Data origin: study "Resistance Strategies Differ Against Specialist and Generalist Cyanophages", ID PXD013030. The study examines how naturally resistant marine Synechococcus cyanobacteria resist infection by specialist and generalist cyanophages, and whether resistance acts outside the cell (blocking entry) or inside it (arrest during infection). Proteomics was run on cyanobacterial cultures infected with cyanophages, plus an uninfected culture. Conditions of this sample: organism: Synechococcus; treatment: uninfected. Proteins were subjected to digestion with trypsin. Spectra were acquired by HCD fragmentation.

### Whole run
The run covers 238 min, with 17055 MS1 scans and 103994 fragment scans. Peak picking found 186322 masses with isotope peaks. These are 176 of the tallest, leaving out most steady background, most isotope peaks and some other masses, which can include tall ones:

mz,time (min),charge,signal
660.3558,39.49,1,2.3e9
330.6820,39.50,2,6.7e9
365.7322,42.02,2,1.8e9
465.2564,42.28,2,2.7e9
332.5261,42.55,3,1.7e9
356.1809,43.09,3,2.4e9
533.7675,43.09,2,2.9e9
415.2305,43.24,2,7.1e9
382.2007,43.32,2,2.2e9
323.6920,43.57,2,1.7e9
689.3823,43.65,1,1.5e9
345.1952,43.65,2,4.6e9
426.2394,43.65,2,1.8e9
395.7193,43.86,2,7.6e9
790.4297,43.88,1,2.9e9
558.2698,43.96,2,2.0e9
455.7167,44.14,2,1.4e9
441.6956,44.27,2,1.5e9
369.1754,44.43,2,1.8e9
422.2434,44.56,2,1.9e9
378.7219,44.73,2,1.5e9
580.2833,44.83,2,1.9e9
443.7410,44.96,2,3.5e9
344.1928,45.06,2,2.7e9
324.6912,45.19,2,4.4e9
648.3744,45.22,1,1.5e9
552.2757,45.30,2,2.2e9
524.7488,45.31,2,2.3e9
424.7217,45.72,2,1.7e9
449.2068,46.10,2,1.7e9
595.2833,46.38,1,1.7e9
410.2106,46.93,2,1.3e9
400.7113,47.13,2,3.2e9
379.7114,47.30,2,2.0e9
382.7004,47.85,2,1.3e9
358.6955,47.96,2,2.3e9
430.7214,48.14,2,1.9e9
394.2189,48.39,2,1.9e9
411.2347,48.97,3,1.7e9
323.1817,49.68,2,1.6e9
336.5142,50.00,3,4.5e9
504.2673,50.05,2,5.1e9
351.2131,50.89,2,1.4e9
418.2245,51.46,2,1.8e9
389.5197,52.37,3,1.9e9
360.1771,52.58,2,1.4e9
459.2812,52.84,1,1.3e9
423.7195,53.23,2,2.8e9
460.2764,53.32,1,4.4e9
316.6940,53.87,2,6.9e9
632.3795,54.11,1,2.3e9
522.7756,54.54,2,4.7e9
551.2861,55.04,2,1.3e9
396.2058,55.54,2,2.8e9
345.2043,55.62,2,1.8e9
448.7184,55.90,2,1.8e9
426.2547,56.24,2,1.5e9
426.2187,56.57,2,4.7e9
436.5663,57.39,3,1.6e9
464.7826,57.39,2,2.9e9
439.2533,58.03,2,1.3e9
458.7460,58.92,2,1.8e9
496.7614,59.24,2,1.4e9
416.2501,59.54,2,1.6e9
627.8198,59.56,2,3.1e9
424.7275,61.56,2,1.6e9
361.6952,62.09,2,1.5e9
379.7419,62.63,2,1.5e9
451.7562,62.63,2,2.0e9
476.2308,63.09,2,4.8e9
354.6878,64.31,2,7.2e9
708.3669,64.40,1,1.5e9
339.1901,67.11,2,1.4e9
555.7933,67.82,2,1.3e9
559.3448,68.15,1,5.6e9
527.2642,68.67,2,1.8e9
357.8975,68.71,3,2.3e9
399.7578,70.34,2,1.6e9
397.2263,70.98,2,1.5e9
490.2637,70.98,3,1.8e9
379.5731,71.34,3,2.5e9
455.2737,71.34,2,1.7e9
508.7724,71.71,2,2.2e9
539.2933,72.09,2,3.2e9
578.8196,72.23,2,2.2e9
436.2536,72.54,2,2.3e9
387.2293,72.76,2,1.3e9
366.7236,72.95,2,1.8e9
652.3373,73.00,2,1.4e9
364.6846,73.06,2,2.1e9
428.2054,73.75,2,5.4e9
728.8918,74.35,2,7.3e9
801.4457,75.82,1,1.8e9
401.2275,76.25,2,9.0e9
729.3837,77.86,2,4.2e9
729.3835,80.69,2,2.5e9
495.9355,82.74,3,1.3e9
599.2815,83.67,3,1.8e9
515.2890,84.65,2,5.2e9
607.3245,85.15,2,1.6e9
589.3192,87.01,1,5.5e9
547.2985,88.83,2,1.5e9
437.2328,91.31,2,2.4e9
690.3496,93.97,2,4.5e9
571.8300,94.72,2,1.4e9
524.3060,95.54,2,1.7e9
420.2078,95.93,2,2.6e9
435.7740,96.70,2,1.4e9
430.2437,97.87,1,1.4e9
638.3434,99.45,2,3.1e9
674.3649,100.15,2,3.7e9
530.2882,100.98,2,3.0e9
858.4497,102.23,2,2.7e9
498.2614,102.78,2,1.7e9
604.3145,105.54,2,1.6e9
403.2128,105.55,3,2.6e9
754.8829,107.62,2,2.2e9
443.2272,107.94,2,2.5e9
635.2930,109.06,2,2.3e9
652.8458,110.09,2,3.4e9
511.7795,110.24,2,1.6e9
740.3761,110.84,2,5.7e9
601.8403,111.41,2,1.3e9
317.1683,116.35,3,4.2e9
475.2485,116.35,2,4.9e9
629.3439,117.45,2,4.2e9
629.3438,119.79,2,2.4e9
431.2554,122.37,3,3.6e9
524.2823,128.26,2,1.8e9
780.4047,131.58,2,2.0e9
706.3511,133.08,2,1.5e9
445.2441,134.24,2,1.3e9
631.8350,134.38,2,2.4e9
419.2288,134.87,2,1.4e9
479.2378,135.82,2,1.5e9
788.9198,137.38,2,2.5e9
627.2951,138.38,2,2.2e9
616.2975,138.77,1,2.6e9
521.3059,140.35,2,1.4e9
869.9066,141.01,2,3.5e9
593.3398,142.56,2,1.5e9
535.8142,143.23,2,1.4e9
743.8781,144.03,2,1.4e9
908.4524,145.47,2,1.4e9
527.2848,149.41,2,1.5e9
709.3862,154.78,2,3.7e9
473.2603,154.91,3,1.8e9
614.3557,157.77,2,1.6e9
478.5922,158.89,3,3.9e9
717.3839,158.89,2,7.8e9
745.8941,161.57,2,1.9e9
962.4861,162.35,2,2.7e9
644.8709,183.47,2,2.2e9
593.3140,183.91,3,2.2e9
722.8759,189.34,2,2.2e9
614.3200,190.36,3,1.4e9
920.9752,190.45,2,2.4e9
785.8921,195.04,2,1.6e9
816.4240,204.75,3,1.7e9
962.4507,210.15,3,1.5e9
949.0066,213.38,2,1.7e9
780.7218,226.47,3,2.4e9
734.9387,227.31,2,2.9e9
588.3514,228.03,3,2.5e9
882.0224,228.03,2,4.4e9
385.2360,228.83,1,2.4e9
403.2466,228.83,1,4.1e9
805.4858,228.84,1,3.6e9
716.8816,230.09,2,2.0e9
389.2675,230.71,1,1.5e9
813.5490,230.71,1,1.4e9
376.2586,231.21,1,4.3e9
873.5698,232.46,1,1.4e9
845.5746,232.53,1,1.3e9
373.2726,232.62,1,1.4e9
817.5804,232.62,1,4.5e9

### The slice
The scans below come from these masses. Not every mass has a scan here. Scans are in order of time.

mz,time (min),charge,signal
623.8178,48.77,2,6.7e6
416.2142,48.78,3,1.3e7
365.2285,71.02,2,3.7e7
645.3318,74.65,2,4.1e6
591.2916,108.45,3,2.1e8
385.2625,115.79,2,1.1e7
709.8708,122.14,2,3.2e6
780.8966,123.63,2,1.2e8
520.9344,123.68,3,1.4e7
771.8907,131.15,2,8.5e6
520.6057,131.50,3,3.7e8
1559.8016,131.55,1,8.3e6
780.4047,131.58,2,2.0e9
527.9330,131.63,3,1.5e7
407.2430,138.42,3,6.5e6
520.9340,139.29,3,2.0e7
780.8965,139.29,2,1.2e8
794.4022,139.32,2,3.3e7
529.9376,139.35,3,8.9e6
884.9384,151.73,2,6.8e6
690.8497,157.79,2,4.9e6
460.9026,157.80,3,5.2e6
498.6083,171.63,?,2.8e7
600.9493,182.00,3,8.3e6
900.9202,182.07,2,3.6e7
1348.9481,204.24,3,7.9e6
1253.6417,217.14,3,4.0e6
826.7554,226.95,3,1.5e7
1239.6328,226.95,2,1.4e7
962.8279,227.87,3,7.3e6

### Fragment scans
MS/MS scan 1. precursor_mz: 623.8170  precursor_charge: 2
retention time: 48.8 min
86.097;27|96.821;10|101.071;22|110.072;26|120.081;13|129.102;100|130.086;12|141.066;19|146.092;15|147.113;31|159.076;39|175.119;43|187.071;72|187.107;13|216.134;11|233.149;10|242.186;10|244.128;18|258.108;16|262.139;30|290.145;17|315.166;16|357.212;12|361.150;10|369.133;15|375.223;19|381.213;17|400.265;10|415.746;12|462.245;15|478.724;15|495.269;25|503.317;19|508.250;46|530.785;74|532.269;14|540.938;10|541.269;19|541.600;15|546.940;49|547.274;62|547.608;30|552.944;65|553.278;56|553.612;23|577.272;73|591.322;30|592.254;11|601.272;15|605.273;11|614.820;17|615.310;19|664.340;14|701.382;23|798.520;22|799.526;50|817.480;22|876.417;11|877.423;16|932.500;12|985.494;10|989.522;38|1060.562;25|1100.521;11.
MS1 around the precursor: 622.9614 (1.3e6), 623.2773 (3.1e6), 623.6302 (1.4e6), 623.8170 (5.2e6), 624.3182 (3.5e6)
Peak identities: 147.11 y1 +K, 262.14 y2 +D, 375.22 y3 +I, 503.32 y4 +K, 817.48 y7 +SQV, 932.50 y8 +D, 989.52 y9 +G, 495.27 y9(2+), 1060.56 y10 +A, 530.79 y10(2+), 187.07 b2 +GE, 258.11 b3 +A, 985.49 b10, 1100.52 b11 +D, 129.10 y1-H2O, 130.09 y1-NH3, 244.13 y2-H2O, 357.21 y3-H2O, 159.08 a2, 315.17 int SQV, 86.10 immonium L/I, 101.07 immonium Q
Putative IDs:
- GEAGDSQVKIDK [near certain]

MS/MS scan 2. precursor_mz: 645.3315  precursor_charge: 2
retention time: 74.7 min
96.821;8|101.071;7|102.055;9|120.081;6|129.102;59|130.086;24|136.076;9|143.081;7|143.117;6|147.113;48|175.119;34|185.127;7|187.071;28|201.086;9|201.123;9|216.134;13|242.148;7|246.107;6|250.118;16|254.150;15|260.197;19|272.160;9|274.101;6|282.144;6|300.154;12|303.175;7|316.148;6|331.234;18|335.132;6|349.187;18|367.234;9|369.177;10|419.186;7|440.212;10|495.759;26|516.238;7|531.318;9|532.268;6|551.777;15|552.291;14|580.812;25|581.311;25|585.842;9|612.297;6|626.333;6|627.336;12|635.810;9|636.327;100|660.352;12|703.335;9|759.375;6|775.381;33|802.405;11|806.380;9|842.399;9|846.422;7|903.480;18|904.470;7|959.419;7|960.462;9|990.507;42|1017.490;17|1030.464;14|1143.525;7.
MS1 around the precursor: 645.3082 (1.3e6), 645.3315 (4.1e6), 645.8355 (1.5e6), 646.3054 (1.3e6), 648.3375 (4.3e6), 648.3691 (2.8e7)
Peak identities: 147.11 y1 +K, 260.20 y2 +L, 331.23 y3 +A, 531.32 y5 +AE, 660.35 y6 +E, 775.38 y7 +D, 903.48 y8 +K, 990.51 y9 +S, 495.76 y9(2+), 552.29 y10(2+) +I, 580.81 y11(2+) +G, 187.07 b2 +EG, 300.15 b3 +I, 959.42 b9, 1030.46 b10 +A, 129.10 y1-H2O, 130.09 y1-NH3, 282.14 b3-H2O, 369.18 b4-H2O, 612.30 b6-H2O, 102.06 a1, 272.16 a3, 636.33 precursor-H2O(2+), 185.13 int AL, 201.09 int EA, 201.12 int IS, 216.13 int SK, 581.31 y11(2+) isotope
Putative IDs:
- EGISKDEAEALK [near certain]

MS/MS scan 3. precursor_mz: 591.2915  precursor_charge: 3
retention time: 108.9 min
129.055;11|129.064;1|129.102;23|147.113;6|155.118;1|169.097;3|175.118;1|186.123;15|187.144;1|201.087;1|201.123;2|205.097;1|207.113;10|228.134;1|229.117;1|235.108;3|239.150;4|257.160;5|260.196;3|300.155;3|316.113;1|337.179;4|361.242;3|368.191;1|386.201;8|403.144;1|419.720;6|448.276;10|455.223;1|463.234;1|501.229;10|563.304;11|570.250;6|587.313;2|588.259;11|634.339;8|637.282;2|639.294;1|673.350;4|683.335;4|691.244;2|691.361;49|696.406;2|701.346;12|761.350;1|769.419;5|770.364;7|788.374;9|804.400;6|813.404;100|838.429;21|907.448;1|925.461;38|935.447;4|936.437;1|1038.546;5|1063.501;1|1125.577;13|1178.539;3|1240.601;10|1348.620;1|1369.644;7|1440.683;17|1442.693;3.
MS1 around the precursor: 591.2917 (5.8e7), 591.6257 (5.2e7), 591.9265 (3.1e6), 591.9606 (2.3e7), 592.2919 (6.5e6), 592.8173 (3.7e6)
Peak identities: no ion series assigned
Putative IDs: unidentified

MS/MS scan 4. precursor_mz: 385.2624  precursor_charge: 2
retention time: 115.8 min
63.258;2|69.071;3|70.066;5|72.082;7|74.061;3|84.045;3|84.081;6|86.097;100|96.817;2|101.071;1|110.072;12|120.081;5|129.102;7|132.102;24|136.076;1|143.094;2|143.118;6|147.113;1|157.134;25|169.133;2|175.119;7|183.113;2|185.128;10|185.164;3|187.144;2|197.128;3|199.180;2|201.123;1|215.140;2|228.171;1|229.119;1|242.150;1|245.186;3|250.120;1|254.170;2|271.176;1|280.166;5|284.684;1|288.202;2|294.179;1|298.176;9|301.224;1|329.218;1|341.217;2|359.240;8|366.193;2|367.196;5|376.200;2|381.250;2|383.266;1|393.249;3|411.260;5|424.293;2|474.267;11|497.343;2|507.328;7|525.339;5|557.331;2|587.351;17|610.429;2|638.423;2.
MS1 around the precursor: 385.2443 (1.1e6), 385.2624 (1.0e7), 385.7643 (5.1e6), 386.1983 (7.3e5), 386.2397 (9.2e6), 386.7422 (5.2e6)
Peak identities: 132.10 y1 +L, 245.19 y2 +I, 228.17 b2 +KV, 424.29 b4 +PV, 525.34 b5 +T, 638.42 b6 +I, 507.33 b5-H2O, 254.17 b5-H2O(2+), 497.34 a5, 610.43 a6, 169.13 int VP-CO, 183.11 int VT-H2O, 187.14 int TI-CO, 197.13 int VP, 201.12 int VT, 215.14 int TI, 280.17 int PVT-H2O, 298.18 int PVT, 411.26 int PVTI, 70.07 immonium P, 72.08 immonium V, 74.06 immonium T, 84.08 immonium K-NH3, 86.10 immonium L/I
Putative IDs:
- KVPVTIL [very likely]

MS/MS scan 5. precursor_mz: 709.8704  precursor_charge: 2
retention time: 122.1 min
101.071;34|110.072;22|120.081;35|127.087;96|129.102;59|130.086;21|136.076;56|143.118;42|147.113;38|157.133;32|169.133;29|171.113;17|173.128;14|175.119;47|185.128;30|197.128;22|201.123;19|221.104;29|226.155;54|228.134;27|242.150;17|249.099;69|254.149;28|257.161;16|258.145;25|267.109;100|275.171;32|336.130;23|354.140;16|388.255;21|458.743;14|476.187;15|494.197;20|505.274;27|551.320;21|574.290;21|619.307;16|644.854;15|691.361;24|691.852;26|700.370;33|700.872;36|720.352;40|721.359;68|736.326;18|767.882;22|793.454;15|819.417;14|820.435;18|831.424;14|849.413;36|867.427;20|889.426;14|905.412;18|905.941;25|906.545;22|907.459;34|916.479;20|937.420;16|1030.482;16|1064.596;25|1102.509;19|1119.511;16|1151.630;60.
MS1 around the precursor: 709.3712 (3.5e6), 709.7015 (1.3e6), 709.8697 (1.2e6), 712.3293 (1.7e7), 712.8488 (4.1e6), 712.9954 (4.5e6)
Peak identities: 147.11 y1 +K, 275.17 y2 +Q, 388.26 y3 +I, 551.32 y4 +Y, 1064.60 y9, 1151.63 y10 +S, 644.85 y11(2+) +H, 267.11 b2 +EH, 354.14 b3 +S, 867.43 b8, 1030.48 b9 +Y, 129.10 y1-H2O, 130.09 y1-NH3, 257.16 y2-H2O, 258.15 y2-NH3, 249.10 b2-H2O, 336.13 b3-H2O, 494.20 b5-H2O, 736.33 b7-H2O, 849.41 b8-H2O, 700.37 precursor-H2O(2+), 101.07 immonium Q, 110.07 immonium H, 136.08 immonium Y, 700.87 precursor-H2O(2+) isotope
Putative IDs:
- EHSSALELYIQK via the M+1 peak [near certain]

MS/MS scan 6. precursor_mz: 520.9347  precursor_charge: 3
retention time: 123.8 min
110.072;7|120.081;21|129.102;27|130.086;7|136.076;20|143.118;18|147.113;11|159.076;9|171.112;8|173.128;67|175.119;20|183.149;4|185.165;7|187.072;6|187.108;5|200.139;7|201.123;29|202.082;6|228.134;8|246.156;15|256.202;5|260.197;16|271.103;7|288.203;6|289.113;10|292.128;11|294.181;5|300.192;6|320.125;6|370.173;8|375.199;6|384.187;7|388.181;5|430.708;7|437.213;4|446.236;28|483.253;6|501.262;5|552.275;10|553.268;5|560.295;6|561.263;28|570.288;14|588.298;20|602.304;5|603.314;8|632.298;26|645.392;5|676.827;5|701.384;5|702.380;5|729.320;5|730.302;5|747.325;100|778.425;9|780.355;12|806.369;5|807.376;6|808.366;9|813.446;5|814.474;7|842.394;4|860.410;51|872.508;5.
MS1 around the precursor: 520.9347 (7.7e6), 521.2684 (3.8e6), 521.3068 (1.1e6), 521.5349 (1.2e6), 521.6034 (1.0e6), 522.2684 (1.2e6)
Peak identities: 175.12 y1 +R, 246.16 y2 +A, 375.20 y3 +E, 446.24 y4 +A, 561.26 y5 +D, 632.30 y6 +A, 747.33 y7 +N(deam), 860.41 y8 +I, 430.71 y8(2+), 201.12 b2 +SI, 300.19 b3 +V, 501.26 b5 +SN, 588.30 b6 +S, 701.38 b7 +I, 814.47 b8 +I, 729.32 y7-H2O, 730.30 y7-NH3, 842.39 y8-H2O, 483.25 b5-H2O, 570.29 b6-H2O, 173.13 a2, 159.08 int N(deam)A-CO, 187.07 int N(deam)A, 187.11 int VS, 202.08 int SN, 271.10 int SNS-H2O, 289.11 int SNS, 388.18 int VSNS
Putative IDs:
- SIVSNSIIN(deam)ADAEAR [near certain]

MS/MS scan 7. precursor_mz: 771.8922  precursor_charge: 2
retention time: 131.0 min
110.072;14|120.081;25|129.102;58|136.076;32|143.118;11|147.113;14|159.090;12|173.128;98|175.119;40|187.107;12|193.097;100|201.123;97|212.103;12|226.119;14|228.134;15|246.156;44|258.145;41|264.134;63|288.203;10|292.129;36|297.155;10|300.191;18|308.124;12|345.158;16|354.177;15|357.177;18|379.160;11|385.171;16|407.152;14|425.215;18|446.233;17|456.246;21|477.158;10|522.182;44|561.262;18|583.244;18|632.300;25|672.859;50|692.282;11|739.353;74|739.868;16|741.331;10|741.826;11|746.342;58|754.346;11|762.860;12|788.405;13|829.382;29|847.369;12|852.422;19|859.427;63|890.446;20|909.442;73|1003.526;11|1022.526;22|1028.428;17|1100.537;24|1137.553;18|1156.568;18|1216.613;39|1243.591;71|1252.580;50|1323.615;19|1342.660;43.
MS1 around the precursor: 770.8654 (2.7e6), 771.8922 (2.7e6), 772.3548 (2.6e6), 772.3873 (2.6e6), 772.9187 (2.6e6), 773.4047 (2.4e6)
Against scan 6, this peptide measures about 18.01 Da lighter. Recurring here: scan 6's b2, b3, y1, y2, y4, y5 and y6.
Peak identities: 175.12 y1 +R, 246.16 y2 +A, 446.23 y4 +AE, 561.26 y5 +D, 632.30 y6 +A, 746.34 y7 +N, 859.43 y8 +I, 1156.57 y11 +N(-nh3)SI, 1243.59 y12 +S, 1342.66 y13 +V, 201.12 b2 +SI, 300.19 b3 +V, 173.13 a2, 385.17 int SN(-nh3)SI
Putative IDs:
- SIVSN(-nh3)SIINADAEAR [likely]

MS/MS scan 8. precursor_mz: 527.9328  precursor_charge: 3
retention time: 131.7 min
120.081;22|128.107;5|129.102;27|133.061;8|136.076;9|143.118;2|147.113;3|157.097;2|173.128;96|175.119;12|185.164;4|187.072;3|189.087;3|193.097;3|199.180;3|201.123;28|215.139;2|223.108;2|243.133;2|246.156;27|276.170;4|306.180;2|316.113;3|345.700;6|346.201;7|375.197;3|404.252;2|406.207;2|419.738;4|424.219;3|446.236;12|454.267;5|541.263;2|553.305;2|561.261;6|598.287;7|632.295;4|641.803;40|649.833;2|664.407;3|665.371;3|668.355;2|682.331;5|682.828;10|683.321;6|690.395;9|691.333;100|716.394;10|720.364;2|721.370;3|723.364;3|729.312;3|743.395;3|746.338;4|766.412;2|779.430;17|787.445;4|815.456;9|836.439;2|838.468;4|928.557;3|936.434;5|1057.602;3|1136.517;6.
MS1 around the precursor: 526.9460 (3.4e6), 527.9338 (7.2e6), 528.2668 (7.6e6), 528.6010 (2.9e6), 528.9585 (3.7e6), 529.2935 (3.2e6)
Peak identities: no ion series assigned
Putative IDs: no reliable match

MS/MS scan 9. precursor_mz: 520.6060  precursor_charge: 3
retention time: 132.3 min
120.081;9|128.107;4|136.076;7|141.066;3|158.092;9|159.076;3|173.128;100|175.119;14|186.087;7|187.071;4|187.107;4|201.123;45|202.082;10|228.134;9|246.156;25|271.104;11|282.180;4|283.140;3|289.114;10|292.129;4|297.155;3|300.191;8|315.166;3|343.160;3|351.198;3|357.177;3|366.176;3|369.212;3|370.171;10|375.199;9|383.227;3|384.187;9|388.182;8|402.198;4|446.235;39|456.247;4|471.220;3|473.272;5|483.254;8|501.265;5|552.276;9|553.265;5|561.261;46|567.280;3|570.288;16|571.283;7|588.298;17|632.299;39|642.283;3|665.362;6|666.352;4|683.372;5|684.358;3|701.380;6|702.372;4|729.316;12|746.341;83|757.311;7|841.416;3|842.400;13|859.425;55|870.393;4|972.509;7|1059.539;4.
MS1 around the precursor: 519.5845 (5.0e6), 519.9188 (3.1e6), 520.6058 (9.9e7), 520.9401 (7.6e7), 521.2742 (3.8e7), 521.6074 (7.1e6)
Compared with scan 6, the neutral mass is about 0.99 Da lighter. The peaks in common include that scan's b6, b7, y1, y2, y3, y4, y5 and y6. Shifted by that mass: scan 6's y7 to 746.34, y8 to 859.43.
Peak identities: 175.12 y1 +R, 246.16 y2 +A, 375.20 y3 +E, 446.24 y4 +A, 561.26 y5 +D, 632.30 y6 +A, 746.34 y7 +N, 859.43 y8 +I, 972.51 y9 +I, 1059.54 y10 +S, 201.12 b2 +SI, 300.19 b3 +V, 501.27 b5 +SN, 588.30 b6 +S, 701.38 b7 +I, 158.09 y1-NH3, 729.32 y7-NH3, 841.42 y8-H2O, 842.40 y8-NH3, 282.18 b3-H2O, 369.21 b4-H2O, 483.25 b5-H2O, 570.29 b6-H2O, 683.37 b7-H2O, 684.36 b7-NH3, 173.13 a2, 473.27 a5, 159.08 int AD-CO, 186.09 int NA, 187.07 int AD, 187.11 int VS, 202.08 int SN, 228.13 int IN, 271.10 int SNS-H2O, 289.11 int SNS, 297.16 int NSI-H2O, 315.17 int NSI, 388.18 int VSNS, 402.20 int SNSI
Putative IDs:
- SIVSNSIINADAEAR [near certain]

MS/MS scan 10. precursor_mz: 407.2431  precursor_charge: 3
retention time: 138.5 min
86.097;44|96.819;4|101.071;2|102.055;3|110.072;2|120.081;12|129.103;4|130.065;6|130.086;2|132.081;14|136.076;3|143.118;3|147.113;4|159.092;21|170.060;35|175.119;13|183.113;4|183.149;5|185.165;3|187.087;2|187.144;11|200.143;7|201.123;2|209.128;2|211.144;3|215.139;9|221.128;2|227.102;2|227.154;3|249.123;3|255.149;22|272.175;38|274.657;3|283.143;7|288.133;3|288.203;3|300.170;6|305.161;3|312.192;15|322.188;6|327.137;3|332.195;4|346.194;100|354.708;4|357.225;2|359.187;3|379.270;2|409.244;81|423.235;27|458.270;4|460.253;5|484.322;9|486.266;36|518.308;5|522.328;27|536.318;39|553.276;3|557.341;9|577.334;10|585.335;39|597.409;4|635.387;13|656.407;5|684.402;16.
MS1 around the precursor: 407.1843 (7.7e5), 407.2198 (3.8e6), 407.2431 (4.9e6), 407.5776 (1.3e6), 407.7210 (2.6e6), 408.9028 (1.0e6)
Peak identities: 175.12 y1 +R, 322.19 y2 +F, 423.24 y3 +T, 536.32 y4 +L, 635.39 y5 +V, 357.23 b3 +RLS, 486.27 b4 +E, 585.34 b5 +V, 684.40 b6 +V, 305.16 y2-NH3, 518.31 y4-H2O, 458.27 a4, 557.34 a5, 656.41 a6, 86.10 immonium L/I, 102.06 immonium E, 120.08 immonium F
Putative IDs:
- RLSEVVLTFR [near certain]

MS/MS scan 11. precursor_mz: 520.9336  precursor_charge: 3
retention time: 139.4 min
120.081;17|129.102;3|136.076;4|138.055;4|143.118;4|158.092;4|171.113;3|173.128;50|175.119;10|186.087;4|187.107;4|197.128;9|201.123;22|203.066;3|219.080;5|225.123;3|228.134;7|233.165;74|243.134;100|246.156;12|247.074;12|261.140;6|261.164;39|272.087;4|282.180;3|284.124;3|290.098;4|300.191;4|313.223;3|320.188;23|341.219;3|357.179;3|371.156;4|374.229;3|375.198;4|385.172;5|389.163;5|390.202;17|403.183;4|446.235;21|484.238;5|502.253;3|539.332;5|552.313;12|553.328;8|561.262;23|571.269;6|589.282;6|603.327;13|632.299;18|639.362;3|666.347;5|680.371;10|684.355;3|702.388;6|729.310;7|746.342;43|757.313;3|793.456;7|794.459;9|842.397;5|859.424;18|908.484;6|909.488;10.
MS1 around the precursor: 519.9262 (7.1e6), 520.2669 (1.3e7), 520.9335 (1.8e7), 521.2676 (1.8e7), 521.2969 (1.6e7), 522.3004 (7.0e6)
Same precursor as scan 6, but 16 min later. A modification may sit on another residue here, which would move the fragments between the two sites. The peaks in common include that scan's b2, b3, y1, y2, y3, y4, y5 and y6.
Peak identities: 175.12 y1 +R, 246.16 y2 +A, 375.20 y3 +E, 446.24 y4 +A, 561.26 y5 +D, 632.30 y6 +A, 746.34 y7 +N, 859.42 y8 +I, 201.12 b2 +SI, 300.19 b3 +V, 502.25 b5 +SN(deam), 589.28 b6 +S, 158.09 y1-NH3, 729.31 y7-NH3, 842.40 y8-NH3, 282.18 b3-H2O, 484.24 b5-H2O, 571.27 b6-H2O, 684.36 b7-H2O, 173.13 a2, 272.09 int SN(deam)S-H2O, 290.10 int SN(deam)S, 341.22 int IIN, 403.18 int SN(deam)SI
Putative IDs:
- SIVSN(deam)SIINADAEAR [near certain]

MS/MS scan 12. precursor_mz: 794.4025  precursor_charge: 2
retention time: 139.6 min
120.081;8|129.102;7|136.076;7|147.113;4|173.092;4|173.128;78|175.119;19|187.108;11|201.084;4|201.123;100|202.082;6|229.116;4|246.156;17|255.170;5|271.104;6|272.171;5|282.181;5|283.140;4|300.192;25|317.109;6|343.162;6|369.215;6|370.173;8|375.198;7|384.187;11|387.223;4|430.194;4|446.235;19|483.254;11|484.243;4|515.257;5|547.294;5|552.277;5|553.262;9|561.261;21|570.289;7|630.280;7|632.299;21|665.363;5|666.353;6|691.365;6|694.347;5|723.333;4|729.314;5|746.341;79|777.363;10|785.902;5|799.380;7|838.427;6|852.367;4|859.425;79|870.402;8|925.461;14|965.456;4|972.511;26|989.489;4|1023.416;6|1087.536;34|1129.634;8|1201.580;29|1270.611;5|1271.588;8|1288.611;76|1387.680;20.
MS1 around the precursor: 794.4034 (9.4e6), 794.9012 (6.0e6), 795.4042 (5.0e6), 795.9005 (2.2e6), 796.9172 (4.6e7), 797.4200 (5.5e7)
Compared with scan 9, the neutral mass is about 27.99 Da heavier. Recurring here: that scan's y2, y3, y4, y5, y6, y7, y8 and y9. Shifted by that mass: that scan's y10 to 1087.54.
Peak identities: 175.12 y1 +R, 246.16 y2 +A, 375.20 y3 +E, 446.24 y4 +A, 561.26 y5 +D, 632.30 y6 +A, 746.34 y7 +N, 859.43 y8 +I, 972.51 y9 +I, 1087.54 y10 +S(fo), 1201.58 y11 +N, 1288.61 y12 +S, 1387.68 y13 +V, 694.35 y13(2+), 201.12 b2 +SI, 300.19 b3 +V, 387.22 b4 +S, 729.31 y7-NH3, 1270.61 y12-H2O, 1271.59 y12-NH3, 282.18 b3-H2O, 369.22 b4-H2O, 483.25 b5-H2O, 484.24 b5-NH3, 173.13 a2, 187.11 int VS, 202.08 int SN, 229.12 int S(fo)I, 317.11 int SNS(fo), 343.16 int NS(fo)I, 430.19 int SNS(fo)I
Putative IDs:
- SIVSNS(fo)IINADAEAR [very likely]

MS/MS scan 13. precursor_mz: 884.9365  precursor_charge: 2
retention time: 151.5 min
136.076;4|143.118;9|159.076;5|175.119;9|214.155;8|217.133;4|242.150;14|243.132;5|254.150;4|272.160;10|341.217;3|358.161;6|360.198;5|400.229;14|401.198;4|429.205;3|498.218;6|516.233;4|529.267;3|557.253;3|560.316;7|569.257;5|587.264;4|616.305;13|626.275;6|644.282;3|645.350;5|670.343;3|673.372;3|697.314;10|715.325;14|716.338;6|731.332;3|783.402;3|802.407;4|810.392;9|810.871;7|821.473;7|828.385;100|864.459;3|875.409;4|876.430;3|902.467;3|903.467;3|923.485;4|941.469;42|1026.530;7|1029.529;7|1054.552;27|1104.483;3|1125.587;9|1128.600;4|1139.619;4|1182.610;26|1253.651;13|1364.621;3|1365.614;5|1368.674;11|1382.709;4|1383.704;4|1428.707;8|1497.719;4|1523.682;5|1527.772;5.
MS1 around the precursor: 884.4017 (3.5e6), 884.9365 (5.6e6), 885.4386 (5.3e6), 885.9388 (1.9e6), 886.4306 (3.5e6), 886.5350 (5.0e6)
Peak identities: 175.12 y1 +R, 400.23 y3 +PQ, 529.27 y4 +E, 616.31 y5 +S, 731.33 y6 +D, 828.39 y7 +P, 941.47 y8 +L, 1054.55 y9 +L, 1125.59 y10 +A, 1182.61 y11 +G, 1253.65 y12 +A, 1368.67 y13 +D, 1497.72 y14 +E, 159.08 b2 +SA, 272.16 b3 +L, 401.20 b4 +E, 516.23 b5 +D, 587.26 b6 +A, 644.28 b7 +G, 715.33 b8 +A, 254.15 b3-H2O, 498.22 b5-H2O, 569.26 b6-H2O, 626.28 b7-H2O, 697.31 b8-H2O, 810.39 b9-H2O, 923.49 b10-H2O, 876.43 precursor-NH3(2+), 242.15 int GAL, 243.13 int LE, 358.16 int LED
Putative IDs:
- SALEDAGALLPDSEPQR [near certain]

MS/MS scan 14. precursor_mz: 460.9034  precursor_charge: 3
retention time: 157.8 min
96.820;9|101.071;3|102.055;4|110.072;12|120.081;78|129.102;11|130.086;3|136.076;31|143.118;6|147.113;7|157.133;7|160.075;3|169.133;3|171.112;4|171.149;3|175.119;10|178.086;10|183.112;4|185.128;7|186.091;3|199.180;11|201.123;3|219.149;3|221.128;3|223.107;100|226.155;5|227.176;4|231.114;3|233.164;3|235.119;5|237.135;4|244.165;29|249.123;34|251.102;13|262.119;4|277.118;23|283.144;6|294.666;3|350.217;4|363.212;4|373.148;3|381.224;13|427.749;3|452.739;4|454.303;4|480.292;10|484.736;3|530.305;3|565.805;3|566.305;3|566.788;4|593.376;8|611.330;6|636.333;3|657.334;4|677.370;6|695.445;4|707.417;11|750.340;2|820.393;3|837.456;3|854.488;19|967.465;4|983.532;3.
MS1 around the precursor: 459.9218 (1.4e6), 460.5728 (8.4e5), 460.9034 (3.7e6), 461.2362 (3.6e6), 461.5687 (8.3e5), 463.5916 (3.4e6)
Peak identities: 147.11 y1 +K, 244.17 y2 +P, 381.22 y3 +H, 480.29 y4 +V, 593.38 y5 +L, 707.42 y6 +N, 854.49 y7 +F, 427.75 y7(2+), 983.53 y8 +E, 565.81 y9(2+) +F, 251.10 b2 +SY, 129.10 y1-H2O, 130.09 y1-NH3, 226.16 y2-H2O, 363.21 y3-H2O, 837.46 y7-NH3, 223.11 a2, 235.12 int HP, 237.14 int VH, 249.12 int FE-CO, 262.12 int FN, 277.12 int FE, 350.22 int LVH, 102.06 immonium E, 110.07 immonium H, 120.08 immonium F, 136.08 immonium Y, 566.31 y9(2+) isotope
Putative IDs:
- SYFEFNLVHPK [near certain]

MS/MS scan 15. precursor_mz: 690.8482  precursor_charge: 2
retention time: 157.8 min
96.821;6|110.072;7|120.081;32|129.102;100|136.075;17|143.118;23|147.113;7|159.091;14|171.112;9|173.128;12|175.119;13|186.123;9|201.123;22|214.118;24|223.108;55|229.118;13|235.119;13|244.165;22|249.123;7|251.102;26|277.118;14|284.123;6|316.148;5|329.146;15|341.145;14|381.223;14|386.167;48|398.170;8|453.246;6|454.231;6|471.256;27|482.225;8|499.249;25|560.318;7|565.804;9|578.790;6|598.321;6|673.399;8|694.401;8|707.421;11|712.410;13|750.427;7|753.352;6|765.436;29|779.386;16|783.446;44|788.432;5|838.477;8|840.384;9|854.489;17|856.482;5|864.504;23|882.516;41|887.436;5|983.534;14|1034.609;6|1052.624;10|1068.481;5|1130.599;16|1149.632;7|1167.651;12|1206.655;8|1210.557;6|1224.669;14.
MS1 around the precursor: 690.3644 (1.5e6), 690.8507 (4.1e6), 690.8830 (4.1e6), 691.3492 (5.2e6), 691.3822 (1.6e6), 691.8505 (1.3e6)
Same neutral mass as scan 14, at another charge and at about the same time. Recurring here: scan 14's b2, y1, y2, y3, y6, y7, y8 and y9(2+).
Peak identities: 147.11 y1 +K, 244.17 y2 +P, 381.22 y3 +H, 707.42 y6 +NLV, 854.49 y7 +F, 983.53 y8 +E, 1130.60 y9 +F, 565.80 y9(2+), 251.10 b2 +SY, 398.17 b3 +F, 129.10 y1-H2O, 223.11 a2, 110.07 immonium H, 120.08 immonium F, 136.08 immonium Y
Putative IDs:
- SYFEFNLVHPK [near certain]

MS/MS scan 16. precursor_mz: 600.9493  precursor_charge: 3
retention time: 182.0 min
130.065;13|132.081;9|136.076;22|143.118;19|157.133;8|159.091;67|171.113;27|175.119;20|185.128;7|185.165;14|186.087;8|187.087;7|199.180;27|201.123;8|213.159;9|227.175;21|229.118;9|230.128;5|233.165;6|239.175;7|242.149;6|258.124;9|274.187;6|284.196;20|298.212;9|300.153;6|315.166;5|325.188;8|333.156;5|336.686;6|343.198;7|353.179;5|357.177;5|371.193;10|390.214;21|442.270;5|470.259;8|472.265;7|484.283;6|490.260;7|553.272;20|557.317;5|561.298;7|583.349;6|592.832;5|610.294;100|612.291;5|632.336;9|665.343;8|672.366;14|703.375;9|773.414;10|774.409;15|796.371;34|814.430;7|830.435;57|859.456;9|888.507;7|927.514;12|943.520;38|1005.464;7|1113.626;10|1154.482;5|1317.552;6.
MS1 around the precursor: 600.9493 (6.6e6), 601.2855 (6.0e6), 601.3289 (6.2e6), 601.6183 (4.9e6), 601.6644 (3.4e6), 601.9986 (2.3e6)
Peak identities: 175.12 y1 +R, 390.21 y3 +SQ, 553.27 y4 +Y, 610.29 y5 +G, 796.37 y6 +W, 1154.48 y9 +DNE, 1317.55 y10 +Y, 227.18 b2 +IL, 298.21 b3 +A, 1005.46 b8, 199.18 a2, 157.13 int LA-CO, 185.13 int LA, 230.13 int AW-CO, 258.12 int AW, 136.08 immonium Y, 159.09 immonium W
Putative IDs:
- ILAWYDNEWGYSQR [near certain]

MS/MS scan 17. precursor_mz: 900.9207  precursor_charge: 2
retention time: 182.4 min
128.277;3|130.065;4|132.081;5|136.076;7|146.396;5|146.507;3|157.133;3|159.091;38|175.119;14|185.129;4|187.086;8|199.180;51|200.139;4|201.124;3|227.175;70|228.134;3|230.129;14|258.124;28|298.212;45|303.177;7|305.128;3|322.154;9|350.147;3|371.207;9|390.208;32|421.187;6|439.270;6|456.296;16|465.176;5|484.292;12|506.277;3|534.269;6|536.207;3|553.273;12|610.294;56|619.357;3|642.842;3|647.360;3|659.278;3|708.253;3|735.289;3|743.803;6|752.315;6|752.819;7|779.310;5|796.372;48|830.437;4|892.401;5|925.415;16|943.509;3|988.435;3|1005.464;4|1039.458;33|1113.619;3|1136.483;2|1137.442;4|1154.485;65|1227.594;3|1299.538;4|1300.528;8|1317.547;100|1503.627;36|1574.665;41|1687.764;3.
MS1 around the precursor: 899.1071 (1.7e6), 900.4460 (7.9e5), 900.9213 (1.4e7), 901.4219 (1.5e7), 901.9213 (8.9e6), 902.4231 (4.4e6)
The same neutral mass as scan 16, at another charge and at about the same time. The peaks in common include that scan's b8, y1, y3, y4, y5, y6, y9 and y10.
Peak identities: 175.12 y1 +R, 303.18 y2 +Q, 390.21 y3 +S, 553.27 y4 +Y, 610.29 y5 +G, 796.37 y6 +W, 925.42 y7 +E, 1039.46 y8 +N, 1154.49 y9 +D, 1317.55 y10 +Y, 659.28 y10(2+), 1503.63 y11 +W, 752.32 y11(2+), 1574.67 y12 +A, 227.18 b2 +IL, 298.21 b3 +A, 484.29 b4 +W, 647.36 b5 +Y, 1005.46 b8 +DNE, 1136.48 y9-H2O, 1299.54 y10-H2O, 1300.53 y10-NH3, 743.80 y11-NH3(2+), 988.44 b8-NH3, 199.18 a2, 456.30 a4, 619.36 a5, 892.40 precursor-NH3(2+), 157.13 int LA-CO, 185.13 int LA, 230.13 int AW-CO, 258.12 int AW, 322.15 int WY-CO, 350.15 int WY, 371.21 int LAW, 421.19 int AWY, 465.18 int WYD, 534.27 int LAWY, 136.08 immonium Y, 159.09 immonium W, 752.82 y11(2+) isotope
Putative IDs:
- ILAWYDNEWGYSQR [near certain]

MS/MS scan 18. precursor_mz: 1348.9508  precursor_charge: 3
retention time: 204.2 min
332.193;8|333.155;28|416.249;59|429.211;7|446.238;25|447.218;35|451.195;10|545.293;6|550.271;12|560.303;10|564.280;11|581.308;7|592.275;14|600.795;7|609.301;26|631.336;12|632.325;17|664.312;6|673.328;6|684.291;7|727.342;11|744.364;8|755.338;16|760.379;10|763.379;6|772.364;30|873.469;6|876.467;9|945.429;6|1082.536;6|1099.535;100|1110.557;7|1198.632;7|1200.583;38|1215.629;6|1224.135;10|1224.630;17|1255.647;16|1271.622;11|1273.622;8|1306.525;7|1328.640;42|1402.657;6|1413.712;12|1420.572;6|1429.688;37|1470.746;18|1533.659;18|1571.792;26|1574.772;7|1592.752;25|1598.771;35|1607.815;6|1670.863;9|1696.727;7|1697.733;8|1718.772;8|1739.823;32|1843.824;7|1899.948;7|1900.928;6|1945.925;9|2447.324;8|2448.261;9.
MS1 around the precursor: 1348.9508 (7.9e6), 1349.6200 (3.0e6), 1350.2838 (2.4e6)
Peak identities: no ion series assigned
Putative IDs: unassigned

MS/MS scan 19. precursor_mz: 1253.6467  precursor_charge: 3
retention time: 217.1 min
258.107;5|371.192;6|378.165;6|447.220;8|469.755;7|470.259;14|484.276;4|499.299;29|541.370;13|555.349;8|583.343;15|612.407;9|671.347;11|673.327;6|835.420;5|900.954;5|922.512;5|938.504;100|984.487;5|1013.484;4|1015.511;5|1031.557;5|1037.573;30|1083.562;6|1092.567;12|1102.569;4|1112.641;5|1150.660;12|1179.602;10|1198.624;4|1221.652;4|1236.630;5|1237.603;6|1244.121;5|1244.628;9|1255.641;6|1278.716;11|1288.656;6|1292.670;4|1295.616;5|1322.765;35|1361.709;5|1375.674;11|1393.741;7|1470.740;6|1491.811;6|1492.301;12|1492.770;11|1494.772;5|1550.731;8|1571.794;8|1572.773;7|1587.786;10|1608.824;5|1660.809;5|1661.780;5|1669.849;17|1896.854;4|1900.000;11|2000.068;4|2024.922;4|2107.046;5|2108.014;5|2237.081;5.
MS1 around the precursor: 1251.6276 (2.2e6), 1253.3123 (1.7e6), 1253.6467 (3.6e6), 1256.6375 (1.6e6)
Peak identities: 499.30 y4, 671.35 y6 +GD, 938.50 y9 +PGI, 469.76 y9(2+), 1037.57 y10 +V, 1150.66 y11 +I, 1278.72 y13 +GA, 1393.74 y14 +D, 1608.82 y16 +NT, 1083.56 y21(2+), 1587.79 y30(2+), 484.28 b5, 583.34 b6 +V, 1295.62 b25-NH3(2+), 555.35 a6, 258.11 int GEA, 371.19 int LGEA, 470.26 y9(2+) isotope
Putative IDs:
- LLGEAVPDLTLHTAC(cam)IDESLNTDGAIVPGIGDPVQR via the M+2 peak [very likely]

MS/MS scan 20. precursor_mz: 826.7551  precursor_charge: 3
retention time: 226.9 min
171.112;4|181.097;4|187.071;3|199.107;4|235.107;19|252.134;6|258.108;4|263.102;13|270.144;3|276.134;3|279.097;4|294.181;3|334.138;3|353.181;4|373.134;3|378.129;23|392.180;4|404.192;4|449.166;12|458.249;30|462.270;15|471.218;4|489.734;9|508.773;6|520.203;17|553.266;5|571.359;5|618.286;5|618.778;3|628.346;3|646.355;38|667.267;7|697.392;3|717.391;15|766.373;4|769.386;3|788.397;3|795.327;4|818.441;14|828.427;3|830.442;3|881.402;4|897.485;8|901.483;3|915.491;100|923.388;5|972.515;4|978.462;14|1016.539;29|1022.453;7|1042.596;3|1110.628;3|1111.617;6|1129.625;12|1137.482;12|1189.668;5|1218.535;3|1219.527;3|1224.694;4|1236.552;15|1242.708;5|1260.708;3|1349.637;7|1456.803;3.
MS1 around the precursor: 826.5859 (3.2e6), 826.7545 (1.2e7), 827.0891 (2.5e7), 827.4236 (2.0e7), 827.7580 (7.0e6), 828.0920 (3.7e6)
Peak identities: 294.18 y2 +FK, 462.27 y4 +PA, 646.36 y6 +PS, 717.39 y7 +A, 818.44 y8 +T, 915.49 y9 +P, 458.25 y9(2+), 1016.54 y10 +T, 508.77 y10(2+), 1129.63 y11 +L, 1242.71 y12 +L, 1456.80 y14 +DV, 263.10 b2 +DF, 378.13 b3 +D, 449.17 b4 +A, 520.20 b5 +A, 667.27 b6 +F, 795.33 b7 +Q, 923.39 b8 +Q, 1022.45 b9 +V, 1137.48 b10 +D, 1236.55 b11 +V, 1349.64 b12 +L, 628.35 y6-H2O, 897.49 y9-H2O, 1111.62 y11-H2O, 1224.69 y12-H2O, 1218.54 b11-H2O, 1219.53 b11-NH3, 235.11 a2, 171.11 int TP-CO, 181.10 int TP-H2O, 187.07 int DA, 199.11 int TP, 252.13 int PTA-H2O, 258.11 int DAA, 270.14 int PTA, 276.13 int FQ, 334.14 int FDA, 353.18 int APSP, 404.19 int FQQ, 471.22 int QQVD
Putative IDs:
- DFDAAFQQVDVLLTPTAPSPAFK [near certain]

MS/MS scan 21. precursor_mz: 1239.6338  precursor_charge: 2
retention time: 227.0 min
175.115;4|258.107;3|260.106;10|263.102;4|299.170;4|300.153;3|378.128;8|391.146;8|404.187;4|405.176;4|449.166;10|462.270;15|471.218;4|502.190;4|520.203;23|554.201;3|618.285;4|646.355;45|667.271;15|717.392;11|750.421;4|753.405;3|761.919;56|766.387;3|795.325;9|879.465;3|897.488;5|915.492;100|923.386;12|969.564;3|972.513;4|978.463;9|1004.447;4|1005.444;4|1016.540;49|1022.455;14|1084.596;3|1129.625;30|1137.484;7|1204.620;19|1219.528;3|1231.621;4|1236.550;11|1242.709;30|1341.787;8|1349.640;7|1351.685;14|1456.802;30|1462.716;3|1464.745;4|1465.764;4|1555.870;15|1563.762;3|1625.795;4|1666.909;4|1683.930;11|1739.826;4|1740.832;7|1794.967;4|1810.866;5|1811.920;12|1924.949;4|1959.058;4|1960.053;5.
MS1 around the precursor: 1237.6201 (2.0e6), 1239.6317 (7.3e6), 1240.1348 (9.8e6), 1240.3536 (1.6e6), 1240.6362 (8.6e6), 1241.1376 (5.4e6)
The same neutral mass as scan 20, in a different charge state and at about the same time. Shared peaks include scan 20's y4, y6, y7, y9, y10, y11, y12 and y14.
Peak identities: 462.27 y4, 646.36 y6 +PS, 717.39 y7 +A, 915.49 y9 +PT, 1016.54 y10 +T, 1129.63 y11 +L, 1242.71 y12 +L, 1341.79 y13 +V, 1456.80 y14 +D, 1555.87 y15 +V, 1683.93 y16 +Q, 1959.06 y18 +FQ, 263.10 b2 +DF, 378.13 b3 +D, 449.17 b4 +A, 520.20 b5 +A, 667.27 b6 +F, 795.33 b7 +Q, 923.39 b8 +Q, 1022.46 b9 +V, 1137.48 b10 +D, 1236.55 b11 +V, 1349.64 b12 +L, 1462.72 b13 +L, 1563.76 b14 +T, 897.49 y9-H2O, 1666.91 y16-NH3, 1794.97 y17-NH3, 502.19 b5-H2O, 1004.45 b9-H2O, 1219.53 b11-NH3, 258.11 int DAA, 300.15 int TPT, 405.18 int FDAA, 471.22 int QQVD, 1005.44 b9-H2O isotope, 1960.05 y18 isotope
Putative IDs:
- DFDAAFQQVDVLLTPTAPSPAFK [near certain]

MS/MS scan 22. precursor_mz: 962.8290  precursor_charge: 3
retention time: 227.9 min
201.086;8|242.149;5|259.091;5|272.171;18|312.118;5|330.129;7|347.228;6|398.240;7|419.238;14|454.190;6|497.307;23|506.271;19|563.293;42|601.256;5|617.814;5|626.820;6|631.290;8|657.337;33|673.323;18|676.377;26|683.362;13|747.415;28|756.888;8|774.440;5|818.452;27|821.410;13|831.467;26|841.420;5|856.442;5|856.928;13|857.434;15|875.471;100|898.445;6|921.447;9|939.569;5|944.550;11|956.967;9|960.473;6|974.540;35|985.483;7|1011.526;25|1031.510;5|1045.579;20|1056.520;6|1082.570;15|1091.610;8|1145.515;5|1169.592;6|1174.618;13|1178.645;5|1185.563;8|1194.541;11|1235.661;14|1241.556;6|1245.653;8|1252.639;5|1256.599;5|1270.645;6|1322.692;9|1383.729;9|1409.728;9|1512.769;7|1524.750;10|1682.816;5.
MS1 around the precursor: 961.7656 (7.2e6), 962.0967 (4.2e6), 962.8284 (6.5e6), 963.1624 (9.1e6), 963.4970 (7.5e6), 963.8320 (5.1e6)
Peak identities: 272.17 y2 +PR, 419.24 y3 +F, 506.27 y4 +S, 563.29 y5 +G, 676.38 y6 +I, 747.42 y7 +A, 818.45 y8 +A, 875.47 y9 +G, 974.54 y10 +V, 1045.58 y11 +A, 1174.62 y12 +E, 1245.65 y13 +A, 398.24 b4, 497.31 b5 +V, 657.34 b6 +C(cam), 841.42 b8 +PS, 898.45 b9 +G, 1011.53 b10 +I, 1082.57 b11 +A, 1169.59 b12 +S, 1270.65 b13 +T, 1383.73 b14 +L, 1512.77 b15 +E, 1252.64 b13-H2O, 201.09 int EA, 242.15 int GIA, 259.09 int EE, 312.12 int EEA-H2O, 330.13 int EEA
Putative IDs:
- IGVQVC(cam)PSGIASTLEEAEAVGAAIGSFPR [near certain]

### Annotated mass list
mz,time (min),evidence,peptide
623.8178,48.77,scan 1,GEAGDSQVKIDK
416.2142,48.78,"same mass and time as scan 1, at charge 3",GEAGDSQVKIDK
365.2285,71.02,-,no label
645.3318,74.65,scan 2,EGISKDEAEALK
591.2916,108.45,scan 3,no label
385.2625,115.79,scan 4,KVPVTIL
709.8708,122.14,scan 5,EHSSALELYIQK via the M+1 peak
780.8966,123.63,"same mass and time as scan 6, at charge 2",SIVSNSIIN(deam)ADAEAR
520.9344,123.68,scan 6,SIVSNSIIN(deam)ADAEAR
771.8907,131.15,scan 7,SIVSN(-nh3)SIINADAEAR (uncertain)
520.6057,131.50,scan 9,SIVSNSIINADAEAR
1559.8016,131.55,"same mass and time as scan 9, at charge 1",SIVSNSIINADAEAR
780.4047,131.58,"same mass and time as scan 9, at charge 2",SIVSNSIINADAEAR
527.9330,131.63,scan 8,no label
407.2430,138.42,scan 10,RLSEVVLTFR
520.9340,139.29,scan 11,SIVSN(deam)SIINADAEAR
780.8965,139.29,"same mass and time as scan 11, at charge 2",SIVSN(deam)SIINADAEAR
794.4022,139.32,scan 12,SIVSNS(fo)IINADAEAR
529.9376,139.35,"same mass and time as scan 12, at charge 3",SIVSNS(fo)IINADAEAR
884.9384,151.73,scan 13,SALEDAGALLPDSEPQR
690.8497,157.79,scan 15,SYFEFNLVHPK
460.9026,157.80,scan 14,SYFEFNLVHPK
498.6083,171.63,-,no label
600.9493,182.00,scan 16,ILAWYDNEWGYSQR
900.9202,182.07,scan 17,ILAWYDNEWGYSQR
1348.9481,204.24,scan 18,no label
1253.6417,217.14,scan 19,LLGEAVPDLTLHTAC(cam)IDESLNTDGAIVPGIGDPVQR via the M+2 peak
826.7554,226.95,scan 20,DFDAAFQQVDVLLTPTAPSPAFK
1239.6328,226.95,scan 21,DFDAAFQQVDVLLTPTAPSPAFK
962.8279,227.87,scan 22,IGVQVC(cam)PSGIASTLEEAEAVGAAIGSFPR